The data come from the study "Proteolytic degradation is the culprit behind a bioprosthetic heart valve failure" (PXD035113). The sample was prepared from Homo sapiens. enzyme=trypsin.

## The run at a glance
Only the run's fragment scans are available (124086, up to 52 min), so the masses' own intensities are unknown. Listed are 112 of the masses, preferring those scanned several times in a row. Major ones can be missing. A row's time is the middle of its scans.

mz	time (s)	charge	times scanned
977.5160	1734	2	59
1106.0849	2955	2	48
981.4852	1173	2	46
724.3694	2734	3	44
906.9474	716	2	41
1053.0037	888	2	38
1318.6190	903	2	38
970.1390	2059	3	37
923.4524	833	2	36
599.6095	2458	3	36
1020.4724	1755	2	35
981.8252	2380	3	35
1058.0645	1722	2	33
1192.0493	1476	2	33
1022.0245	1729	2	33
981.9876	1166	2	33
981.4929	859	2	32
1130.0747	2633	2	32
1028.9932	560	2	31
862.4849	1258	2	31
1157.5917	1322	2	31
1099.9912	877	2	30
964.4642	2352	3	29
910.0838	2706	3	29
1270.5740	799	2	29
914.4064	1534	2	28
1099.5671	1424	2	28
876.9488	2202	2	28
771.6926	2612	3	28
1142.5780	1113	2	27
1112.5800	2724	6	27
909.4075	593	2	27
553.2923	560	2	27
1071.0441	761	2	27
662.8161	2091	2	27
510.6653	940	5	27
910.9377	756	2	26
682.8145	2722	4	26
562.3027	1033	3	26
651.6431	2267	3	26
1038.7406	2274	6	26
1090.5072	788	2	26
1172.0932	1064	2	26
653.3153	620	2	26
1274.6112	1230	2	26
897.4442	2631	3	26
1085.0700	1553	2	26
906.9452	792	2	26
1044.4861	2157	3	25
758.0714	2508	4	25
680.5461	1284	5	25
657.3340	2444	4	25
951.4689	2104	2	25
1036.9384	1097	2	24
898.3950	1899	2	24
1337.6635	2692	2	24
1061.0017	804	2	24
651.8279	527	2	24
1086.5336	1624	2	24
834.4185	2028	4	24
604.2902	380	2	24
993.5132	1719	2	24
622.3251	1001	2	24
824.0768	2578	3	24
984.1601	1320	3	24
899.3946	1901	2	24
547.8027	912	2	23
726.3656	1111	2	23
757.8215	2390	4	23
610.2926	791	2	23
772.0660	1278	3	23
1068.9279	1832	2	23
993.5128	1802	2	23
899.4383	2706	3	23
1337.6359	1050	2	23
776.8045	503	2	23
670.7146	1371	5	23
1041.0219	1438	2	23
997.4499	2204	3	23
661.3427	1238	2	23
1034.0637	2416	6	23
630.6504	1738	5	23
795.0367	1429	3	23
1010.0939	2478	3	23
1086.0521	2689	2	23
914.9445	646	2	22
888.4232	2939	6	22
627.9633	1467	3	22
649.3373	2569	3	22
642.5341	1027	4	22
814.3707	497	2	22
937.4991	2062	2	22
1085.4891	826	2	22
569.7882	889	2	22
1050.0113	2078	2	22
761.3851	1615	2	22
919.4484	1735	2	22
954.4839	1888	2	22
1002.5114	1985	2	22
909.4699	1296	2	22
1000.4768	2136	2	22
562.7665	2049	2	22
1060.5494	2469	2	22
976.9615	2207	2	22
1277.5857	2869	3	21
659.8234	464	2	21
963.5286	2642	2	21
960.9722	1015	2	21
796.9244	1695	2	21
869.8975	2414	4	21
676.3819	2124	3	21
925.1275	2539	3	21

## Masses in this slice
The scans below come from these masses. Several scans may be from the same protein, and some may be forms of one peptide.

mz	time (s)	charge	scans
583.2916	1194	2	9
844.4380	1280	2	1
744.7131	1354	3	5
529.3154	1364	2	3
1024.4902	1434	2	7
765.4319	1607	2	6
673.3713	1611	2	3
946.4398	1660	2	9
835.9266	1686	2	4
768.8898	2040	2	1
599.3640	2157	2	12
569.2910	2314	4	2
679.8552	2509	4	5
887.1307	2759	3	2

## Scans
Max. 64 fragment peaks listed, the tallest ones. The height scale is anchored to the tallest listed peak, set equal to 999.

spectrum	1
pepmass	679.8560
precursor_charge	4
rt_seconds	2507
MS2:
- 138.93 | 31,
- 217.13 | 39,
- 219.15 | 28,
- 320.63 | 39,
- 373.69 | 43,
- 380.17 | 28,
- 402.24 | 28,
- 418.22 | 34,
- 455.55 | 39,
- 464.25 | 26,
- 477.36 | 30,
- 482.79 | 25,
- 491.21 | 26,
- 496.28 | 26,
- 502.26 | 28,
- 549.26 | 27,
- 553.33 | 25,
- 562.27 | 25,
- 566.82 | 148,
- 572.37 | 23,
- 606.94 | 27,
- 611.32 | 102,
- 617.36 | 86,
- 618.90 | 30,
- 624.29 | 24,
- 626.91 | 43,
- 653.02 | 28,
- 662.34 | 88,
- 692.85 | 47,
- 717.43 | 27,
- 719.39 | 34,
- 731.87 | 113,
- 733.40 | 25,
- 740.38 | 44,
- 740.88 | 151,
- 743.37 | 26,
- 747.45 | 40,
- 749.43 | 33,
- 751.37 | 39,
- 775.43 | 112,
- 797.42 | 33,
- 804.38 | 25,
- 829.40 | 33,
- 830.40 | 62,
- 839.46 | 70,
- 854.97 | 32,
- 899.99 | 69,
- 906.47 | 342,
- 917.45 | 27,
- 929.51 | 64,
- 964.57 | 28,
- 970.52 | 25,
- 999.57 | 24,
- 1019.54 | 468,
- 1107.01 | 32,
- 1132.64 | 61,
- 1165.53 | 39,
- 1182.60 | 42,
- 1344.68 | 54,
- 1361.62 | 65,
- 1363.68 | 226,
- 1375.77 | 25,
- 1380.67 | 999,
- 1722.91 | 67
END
Peptide call: FNRPFLMIIVPTDTQNIFFM[Carbamidomethyl]SK [very low]; alternatively FNRPFLMIIVPTD[Carbamidomethyl]TQNIFFMSK [very low]
Same sequence; the site is what is uncertain.
Labelled peaks, assuming the first: 1019.54 is b8 | 906.47 is b7 | 566.82 is b9^2 | 775.43 is b6 | 662.34 is b5 | 1132.64 is b9 | 418.22 is b3 | 743.37 is y12^2

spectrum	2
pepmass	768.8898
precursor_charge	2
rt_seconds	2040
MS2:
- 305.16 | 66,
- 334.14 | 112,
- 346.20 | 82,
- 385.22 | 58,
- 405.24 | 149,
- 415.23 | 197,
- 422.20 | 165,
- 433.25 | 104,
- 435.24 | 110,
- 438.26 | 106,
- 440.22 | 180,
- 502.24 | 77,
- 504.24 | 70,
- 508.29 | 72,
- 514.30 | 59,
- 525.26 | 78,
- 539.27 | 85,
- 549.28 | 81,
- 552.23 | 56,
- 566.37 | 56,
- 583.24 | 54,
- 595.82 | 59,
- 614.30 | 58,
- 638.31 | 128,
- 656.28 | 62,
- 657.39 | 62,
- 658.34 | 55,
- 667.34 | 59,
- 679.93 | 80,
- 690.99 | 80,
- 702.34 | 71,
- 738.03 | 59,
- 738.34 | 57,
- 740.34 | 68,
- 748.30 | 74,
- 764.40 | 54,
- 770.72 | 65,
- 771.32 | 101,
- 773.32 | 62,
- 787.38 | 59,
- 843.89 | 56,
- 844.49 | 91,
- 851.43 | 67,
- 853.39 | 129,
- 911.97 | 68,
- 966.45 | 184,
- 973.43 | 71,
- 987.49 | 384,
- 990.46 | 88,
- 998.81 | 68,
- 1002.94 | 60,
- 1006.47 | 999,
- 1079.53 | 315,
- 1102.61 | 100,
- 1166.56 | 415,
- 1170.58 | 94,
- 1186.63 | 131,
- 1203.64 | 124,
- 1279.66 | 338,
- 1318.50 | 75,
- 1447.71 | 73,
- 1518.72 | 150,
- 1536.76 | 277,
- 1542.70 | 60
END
Peptide call: EQLSLLDRFTEDA [high]
Labelled peaks: 1166.56 is y10 | 1279.66 is y11 | 1079.53 is y9 | 1536.76 is precursor | 966.45 is y8 | 440.22 is b4-18 | 1186.63 is b10-17 | 1203.64 is b10 | 1102.61 is b9 | 1447.71 is b12 | 385.22 is LDR internal | 738.34 is y6 | 658.34 is b11-17^2

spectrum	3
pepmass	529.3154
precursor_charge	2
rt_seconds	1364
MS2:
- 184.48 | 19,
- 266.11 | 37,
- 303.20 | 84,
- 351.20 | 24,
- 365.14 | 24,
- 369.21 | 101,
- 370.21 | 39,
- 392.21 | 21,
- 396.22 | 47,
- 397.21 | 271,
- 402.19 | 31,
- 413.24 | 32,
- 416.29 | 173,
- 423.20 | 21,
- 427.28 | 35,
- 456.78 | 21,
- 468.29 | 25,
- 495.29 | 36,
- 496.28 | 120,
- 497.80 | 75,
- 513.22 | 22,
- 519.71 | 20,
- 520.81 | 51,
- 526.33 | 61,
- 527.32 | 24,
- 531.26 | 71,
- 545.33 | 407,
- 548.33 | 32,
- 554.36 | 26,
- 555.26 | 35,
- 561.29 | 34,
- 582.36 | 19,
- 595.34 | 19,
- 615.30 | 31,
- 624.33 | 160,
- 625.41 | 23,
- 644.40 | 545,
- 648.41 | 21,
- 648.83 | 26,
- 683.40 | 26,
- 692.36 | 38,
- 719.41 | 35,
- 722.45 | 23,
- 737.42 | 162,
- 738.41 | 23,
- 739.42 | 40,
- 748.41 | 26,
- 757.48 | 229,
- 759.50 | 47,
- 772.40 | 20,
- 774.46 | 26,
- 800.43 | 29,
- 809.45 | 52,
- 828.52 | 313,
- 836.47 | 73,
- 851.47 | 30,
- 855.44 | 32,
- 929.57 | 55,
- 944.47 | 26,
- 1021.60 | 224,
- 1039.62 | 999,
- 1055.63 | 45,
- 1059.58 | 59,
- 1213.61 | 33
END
Peptide call: no confident match

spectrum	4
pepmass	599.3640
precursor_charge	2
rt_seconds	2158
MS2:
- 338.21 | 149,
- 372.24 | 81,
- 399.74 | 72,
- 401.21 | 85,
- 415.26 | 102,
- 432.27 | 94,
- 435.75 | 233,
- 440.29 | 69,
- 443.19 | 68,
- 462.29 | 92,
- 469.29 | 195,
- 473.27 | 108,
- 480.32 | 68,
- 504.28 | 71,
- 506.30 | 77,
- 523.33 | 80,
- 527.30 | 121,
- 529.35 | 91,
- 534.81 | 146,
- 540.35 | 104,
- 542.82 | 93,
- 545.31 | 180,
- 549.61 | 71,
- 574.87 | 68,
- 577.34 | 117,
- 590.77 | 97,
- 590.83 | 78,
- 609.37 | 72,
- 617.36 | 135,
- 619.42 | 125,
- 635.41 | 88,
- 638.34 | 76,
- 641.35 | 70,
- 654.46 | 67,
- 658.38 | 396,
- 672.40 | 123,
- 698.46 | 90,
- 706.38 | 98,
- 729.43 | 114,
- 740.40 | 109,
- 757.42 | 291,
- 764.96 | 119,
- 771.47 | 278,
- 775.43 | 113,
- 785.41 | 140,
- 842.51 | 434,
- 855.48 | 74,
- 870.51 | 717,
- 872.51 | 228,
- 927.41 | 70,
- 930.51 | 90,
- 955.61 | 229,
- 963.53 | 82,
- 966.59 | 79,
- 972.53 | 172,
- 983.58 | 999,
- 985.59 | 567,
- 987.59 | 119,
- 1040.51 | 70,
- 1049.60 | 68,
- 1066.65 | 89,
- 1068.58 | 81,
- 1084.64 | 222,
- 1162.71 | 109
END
Peptide call: no confident match

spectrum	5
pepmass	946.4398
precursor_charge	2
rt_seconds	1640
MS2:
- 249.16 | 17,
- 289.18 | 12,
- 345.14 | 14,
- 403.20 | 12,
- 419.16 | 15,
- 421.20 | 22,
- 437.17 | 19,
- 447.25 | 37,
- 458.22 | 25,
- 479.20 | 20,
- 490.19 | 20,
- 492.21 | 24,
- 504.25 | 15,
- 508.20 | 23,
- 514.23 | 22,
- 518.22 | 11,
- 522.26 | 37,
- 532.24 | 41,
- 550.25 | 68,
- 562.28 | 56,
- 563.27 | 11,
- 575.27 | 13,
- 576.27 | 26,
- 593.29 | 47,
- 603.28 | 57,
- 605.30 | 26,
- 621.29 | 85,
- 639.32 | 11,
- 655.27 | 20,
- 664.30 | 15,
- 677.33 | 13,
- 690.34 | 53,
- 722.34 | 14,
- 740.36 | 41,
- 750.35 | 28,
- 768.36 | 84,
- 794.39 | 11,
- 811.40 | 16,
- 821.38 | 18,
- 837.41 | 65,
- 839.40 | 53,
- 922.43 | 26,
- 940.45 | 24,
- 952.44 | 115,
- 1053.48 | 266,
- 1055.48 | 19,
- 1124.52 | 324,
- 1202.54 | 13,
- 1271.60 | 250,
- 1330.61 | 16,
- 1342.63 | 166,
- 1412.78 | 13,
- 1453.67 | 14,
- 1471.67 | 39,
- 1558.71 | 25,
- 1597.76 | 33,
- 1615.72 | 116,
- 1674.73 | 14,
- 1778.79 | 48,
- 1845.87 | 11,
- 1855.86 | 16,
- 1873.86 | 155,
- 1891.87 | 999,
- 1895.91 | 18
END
Peptide call: LYGSEAFATDFQDSAAAK [very high]
Labelled peaks: 1891.87 is precursor | 1124.52 is y11 | 1053.48 is y10 | 1271.60 is y12 | 1342.63 is y13 | 1615.72 is y16 | 952.44 is y9 | 621.29 is b6 | 768.36 is b7 | 550.25 is b5 | 837.41 is y8 | 603.28 is b6-18 | 562.28 is y6 | 690.34 is y7 | 839.40 is b8 | 1778.79 is y17 | 593.29 is a6 | 740.36 is a7 | 532.24 is b5-18 | 1471.67 is y14 | 522.26 is a5 | 750.35 is b7-18 | 922.43 is b9-18 | 1558.71 is y15 | 940.45 is b9 | 492.21 is TDFQ internal | 421.20 is b4 | 1055.48 is b10 | 437.17 is YGSE internal | 821.38 is b8-18 | 249.16 is a2 | 1330.61 is b12 | 811.40 is a8 | 345.14 is GSEA internal | 1453.67 is y14-18 | 1674.73 is b16 | 1202.54 is b11 | 403.20 is b4-18 | 289.18 is y3

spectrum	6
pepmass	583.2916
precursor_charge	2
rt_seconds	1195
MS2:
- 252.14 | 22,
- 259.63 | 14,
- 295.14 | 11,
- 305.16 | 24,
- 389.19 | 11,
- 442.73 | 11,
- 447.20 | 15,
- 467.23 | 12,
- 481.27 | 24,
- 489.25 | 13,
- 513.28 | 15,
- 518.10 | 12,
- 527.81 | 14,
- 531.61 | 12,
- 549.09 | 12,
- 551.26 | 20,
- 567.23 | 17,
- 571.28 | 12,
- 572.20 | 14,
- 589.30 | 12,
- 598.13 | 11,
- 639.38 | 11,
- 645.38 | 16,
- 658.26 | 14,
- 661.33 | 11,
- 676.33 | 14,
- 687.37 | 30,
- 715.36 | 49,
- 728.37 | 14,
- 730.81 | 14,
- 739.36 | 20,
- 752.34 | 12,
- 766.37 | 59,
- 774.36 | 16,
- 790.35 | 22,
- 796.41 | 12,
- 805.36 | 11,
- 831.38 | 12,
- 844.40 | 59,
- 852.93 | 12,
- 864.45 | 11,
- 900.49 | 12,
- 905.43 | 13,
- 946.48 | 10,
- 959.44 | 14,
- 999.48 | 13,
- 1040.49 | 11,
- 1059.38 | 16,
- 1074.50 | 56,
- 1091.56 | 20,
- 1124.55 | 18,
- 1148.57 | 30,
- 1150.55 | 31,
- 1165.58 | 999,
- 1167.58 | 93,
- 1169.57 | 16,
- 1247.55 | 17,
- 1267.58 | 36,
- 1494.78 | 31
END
Peptide call: [Carbamidomethyl]-WRDSLEFR [very low]
Labelled peaks: 1165.58 is precursor | 766.37 is y6 | 844.40 is b6 | 715.36 is b5 | 305.16 is y2-17 | 905.43 is y7-17

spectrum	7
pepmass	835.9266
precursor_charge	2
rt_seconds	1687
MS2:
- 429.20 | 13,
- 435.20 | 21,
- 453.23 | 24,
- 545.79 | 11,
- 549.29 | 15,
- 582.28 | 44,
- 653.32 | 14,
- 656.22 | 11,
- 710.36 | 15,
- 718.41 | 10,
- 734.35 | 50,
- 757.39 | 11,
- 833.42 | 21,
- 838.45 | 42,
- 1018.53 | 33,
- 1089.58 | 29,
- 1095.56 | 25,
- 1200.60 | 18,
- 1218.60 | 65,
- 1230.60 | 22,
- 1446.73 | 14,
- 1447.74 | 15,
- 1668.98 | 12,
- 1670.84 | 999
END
Peptide call: [Gln->pyro-Glu]-QILDEAGKVGELC[Carbamidomethyl]AGK [high]
Labelled peaks: 1670.84 is precursor | 1218.60 is y12 | 734.35 is y7 | 582.28 is b5 | 1018.53 is y10 | 1089.58 is y11 | 453.23 is b4 | 435.20 is y4 | 833.42 is y8 | 1200.60 is y12-18 | 1447.74 is y14 13C | 1446.73 is y14 | 653.32 is b6 | 429.20 is LDEA internal

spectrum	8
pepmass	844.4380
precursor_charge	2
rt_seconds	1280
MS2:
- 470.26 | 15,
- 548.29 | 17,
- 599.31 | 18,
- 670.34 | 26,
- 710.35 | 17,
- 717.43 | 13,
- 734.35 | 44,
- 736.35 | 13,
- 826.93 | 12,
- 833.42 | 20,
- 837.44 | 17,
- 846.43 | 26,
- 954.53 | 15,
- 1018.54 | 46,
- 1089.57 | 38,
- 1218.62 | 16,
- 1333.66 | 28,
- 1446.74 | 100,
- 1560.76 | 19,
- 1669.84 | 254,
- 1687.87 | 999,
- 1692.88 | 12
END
Against scan 7, the neutral mass is about 17.02 Da heavier. Recurring here: scan 7's y7, y8, y10, y11, y12 and y14. Shifted by that mass: that scan's b4 to 470.26, b5 to 599.31, b6 to 670.34.
Peptide call: QILDEAGKVGELC[Carbamidomethyl]AGK [very high]
Labelled peaks: 1687.87 is precursor | 1446.74 is y14 | 1018.54 is y10 | 734.35 is y7 | 1089.57 is y11 | 1333.66 is y13 | 670.34 is b6 | 833.42 is y8 | 599.31 is b5 | 710.35 is b7-17 | 548.29 is y5 | 1218.62 is y12 | 470.26 is b4 | 954.53 is b9

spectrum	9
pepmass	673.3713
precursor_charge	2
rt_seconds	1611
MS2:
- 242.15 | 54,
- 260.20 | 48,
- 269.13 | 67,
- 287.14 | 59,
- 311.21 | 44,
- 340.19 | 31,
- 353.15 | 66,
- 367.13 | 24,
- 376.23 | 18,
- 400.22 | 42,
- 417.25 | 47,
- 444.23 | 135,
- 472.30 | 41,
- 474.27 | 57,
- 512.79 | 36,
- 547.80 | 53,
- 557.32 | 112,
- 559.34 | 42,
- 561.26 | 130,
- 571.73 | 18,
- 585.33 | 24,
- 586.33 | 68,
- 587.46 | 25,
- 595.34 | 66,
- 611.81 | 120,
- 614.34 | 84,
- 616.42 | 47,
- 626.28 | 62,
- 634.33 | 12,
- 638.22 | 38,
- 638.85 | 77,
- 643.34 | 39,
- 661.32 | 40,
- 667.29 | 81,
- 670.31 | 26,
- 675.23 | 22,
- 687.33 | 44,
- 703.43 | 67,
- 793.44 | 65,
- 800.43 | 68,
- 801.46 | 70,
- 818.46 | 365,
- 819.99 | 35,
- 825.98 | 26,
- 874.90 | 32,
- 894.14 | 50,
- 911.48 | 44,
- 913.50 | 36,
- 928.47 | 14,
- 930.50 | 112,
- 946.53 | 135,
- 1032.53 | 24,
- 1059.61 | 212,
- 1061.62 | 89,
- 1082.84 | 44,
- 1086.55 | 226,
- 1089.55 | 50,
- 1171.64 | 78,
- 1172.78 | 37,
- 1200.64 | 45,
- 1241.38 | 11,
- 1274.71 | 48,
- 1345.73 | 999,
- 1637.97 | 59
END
Peptide call: ASQLQDSLKDLK [very high]
Labelled peaks: 1345.73 is precursor | 818.46 is y7 | 1086.55 is b10 | 1059.61 is y9 | 946.53 is y8 | 269.13 is b3-18 | 703.43 is y6 | 626.28 is b6-17 | 287.14 is b3 | 1274.71 is y11 | 260.20 is y2 | 400.22 is b4 | 585.33 is y10-18^2

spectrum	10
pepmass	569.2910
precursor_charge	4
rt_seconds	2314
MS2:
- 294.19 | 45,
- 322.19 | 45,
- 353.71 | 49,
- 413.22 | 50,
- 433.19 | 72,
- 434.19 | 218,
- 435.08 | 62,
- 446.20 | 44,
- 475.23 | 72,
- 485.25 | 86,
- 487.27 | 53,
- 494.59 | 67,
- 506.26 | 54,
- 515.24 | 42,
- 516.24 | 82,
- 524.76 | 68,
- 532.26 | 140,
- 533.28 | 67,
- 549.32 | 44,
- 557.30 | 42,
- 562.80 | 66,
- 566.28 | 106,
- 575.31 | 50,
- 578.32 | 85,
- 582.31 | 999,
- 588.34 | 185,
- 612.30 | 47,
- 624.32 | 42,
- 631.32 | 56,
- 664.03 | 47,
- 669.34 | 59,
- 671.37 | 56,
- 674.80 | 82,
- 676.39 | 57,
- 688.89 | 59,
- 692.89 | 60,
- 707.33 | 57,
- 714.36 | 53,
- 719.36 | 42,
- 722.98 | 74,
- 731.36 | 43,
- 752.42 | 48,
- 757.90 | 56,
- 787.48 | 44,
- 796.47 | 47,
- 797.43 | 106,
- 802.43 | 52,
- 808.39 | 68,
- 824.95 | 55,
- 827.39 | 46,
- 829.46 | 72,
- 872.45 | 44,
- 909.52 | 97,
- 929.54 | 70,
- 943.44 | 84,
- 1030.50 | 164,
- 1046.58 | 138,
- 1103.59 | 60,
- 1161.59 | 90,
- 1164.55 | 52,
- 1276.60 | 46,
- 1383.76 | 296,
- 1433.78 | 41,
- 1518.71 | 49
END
Peptide call: WVM[Oxidation]VPMMSLHHLTIPYFR [very high]
Labelled peaks: 582.31 is y4 | 1383.76 is y11 | 532.26 is b4 | 1046.58 is y8 | 909.52 is y7 | 485.25 is y3 | 433.19 is b3 | 757.90 is y12^2 | 827.39 is b7-64 | 322.19 is y2

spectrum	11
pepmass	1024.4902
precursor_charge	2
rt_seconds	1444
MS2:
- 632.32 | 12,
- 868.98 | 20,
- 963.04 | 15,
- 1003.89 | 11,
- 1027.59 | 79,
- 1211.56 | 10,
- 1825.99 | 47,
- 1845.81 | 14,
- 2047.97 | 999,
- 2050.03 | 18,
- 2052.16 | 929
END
Peptide call: RLYGSEAFATDFQDSAAAK [low]
Labelled peaks: 2047.97 is precursor | 1211.56 is b11

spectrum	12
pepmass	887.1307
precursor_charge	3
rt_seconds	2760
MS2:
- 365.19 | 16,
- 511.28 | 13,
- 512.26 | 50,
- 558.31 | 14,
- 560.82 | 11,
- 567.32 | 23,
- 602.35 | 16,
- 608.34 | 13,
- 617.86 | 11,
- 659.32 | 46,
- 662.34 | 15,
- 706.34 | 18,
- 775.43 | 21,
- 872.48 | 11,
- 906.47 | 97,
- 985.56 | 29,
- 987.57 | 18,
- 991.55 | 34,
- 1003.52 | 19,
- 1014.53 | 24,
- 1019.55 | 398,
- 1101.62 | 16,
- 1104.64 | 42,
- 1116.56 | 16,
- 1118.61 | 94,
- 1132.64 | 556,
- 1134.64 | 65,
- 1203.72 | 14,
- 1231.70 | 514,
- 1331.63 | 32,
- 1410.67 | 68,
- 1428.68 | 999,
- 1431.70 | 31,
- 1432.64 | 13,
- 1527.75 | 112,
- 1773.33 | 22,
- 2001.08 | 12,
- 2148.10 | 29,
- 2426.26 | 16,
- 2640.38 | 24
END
Peptide call: FNRPFLMIIVPTDTQNIFFMSK [very high]
Labelled peaks: 1428.68 is y12 | 1132.64 is b9 | 1231.70 is b10 | 1019.55 is b8 | 1527.75 is y13 | 906.47 is b7 | 1410.67 is y12-18 | 512.26 is y4 | 659.32 is y5 | 1104.64 is a9 | 1331.63 is y11 | 2148.10 is b18 | 1014.53 is y8 | 775.43 is b6 | 706.34 is y12-17^2 | 2426.26 is b20 | 365.19 is y3 | 662.34 is b5 | 558.31 is b9-17^2 | 1203.72 is a10 | 2001.08 is b17

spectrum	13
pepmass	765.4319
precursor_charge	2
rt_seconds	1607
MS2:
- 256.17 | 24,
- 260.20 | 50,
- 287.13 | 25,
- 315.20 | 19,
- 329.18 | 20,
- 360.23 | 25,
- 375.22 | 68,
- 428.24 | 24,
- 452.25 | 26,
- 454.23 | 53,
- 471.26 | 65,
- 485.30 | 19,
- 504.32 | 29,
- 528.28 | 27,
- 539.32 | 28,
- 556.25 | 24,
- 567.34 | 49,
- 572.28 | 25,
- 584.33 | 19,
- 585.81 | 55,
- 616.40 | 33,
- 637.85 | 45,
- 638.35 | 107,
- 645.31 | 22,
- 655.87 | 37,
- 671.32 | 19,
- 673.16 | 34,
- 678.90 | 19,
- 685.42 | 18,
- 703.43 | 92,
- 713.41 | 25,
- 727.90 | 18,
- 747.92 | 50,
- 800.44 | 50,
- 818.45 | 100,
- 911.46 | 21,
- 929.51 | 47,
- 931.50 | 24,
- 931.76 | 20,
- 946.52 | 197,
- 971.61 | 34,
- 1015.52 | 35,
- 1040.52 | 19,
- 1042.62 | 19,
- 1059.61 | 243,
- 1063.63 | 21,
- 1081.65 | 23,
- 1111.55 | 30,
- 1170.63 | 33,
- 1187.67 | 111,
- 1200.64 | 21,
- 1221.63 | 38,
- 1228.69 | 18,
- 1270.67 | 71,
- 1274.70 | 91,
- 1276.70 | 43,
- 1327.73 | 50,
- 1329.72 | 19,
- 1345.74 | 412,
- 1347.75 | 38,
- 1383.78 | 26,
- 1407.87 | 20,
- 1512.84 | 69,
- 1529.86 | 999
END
Compared with scan 9, this peptide measures about 184.12 Da heavier. Shared peaks include that scan's y2, y6, y8, y9 and y11. Shifted by that mass: scan 9's b3 to 471.26 (b5 here), b10 to 1270.67 (b12 here).
Peptide call: ALASQLQDSLKDLK [very high]
Labelled peaks: 1529.86 is precursor | 1345.74 is y12 | 1059.61 is y9 | 946.52 is y8 | 1187.67 is y10 | 703.43 is y6 | 1274.70 is y11 | 1270.67 is b12 | 375.22 is y3 | 471.26 is b5 | 454.23 is b5-17 | 260.20 is y2 | 1327.73 is y12-18 | 637.85 is y11^2 | 1170.63 is y10-17 | 616.40 is y5 | 256.17 is b3 | 329.18 is SQL internal | 485.30 is y4-18 | 685.42 is y6-18

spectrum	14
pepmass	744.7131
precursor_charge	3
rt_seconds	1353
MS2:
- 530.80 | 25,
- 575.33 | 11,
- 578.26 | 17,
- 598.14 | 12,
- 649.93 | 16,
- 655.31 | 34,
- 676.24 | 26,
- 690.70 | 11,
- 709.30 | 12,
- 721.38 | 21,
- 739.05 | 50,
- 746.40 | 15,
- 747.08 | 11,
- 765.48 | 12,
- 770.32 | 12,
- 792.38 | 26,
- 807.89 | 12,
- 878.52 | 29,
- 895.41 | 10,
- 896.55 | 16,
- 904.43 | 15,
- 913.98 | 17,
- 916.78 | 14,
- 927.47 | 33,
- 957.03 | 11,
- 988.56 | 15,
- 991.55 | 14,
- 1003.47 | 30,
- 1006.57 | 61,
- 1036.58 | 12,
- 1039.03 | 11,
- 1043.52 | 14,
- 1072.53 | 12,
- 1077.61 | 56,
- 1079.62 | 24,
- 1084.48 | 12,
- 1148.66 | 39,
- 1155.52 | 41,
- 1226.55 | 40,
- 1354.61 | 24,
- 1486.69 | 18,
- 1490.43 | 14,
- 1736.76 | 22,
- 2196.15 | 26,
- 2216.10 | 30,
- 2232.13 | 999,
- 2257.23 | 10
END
Peptide call: ILLRNPGNQAAYEHFETMK [very high]
Labelled peaks: 2232.13 is precursor | 1006.57 is b9 | 1077.61 is b10 | 739.05 is precursor-17^3 | 1155.52 is y9 | 1226.55 is y10 | 1148.66 is b11 | 655.31 is y5 | 927.47 is b16^2 | 1003.47 is y17^2 | 878.52 is b8 | 792.38 is y6 | 530.80 is b10-17^2 | 1354.61 is y11 | 1736.76 is y15 | 578.26 is y9^2 | 988.56 is b9-18 | 1043.52 is b18^2 | 1084.48 is y8

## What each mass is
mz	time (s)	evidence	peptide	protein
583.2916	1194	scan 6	[Carbamidomethyl]-WRDSLEFR (only a guess)	SERPINA3, if the peptide is right
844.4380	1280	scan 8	QILDEAGKVGELC[Carbamidomethyl]AGK	VCL
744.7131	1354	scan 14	ILLRNPGNQAAYEHFETMK	VCL
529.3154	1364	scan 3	unassigned	-
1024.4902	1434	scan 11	RLYGSEAFATDFQDSAAAK (uncertain)	SERPINA3, if the peptide is right
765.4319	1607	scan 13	ALASQLQDSLKDLK	VCL
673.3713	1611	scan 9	ASQLQDSLKDLK	VCL
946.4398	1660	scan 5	LYGSEAFATDFQDSAAAK	SERPINA3
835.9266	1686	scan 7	[Gln->pyro-Glu]-QILDEAGKVGELC[Carbamidomethyl]AGK	VCL
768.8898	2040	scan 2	EQLSLLDRFTEDA	SERPINA3
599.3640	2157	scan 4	unassigned	-
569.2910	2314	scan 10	WVM[Oxidation]VPMMSLHHLTIPYFR	SERPINA3
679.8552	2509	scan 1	FNRPFLMIIVPTDTQNIFFM[Carbamidomethyl]SK (only a guess)	SERPINA3, if the peptide is right
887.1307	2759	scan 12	FNRPFLMIIVPTDTQNIFFMSK	SERPINA3

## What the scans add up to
- Scans 2, 5, 10 and 12: 4 peptides of Alpha-1-antichymotrypsin (SERPINA3, P01011). These scans cover residues 145-157, 160-177, 238-255 and 395-416 of its 423 residues. Scans 1, 6 and 11 may belong here too.
- Scans 7, 8, 9, 13 and 14: 4 peptides of Vinculin (VCL, P18206). These scans cover residues 301-316, 571-584 and 681-699 of its 1134 residues.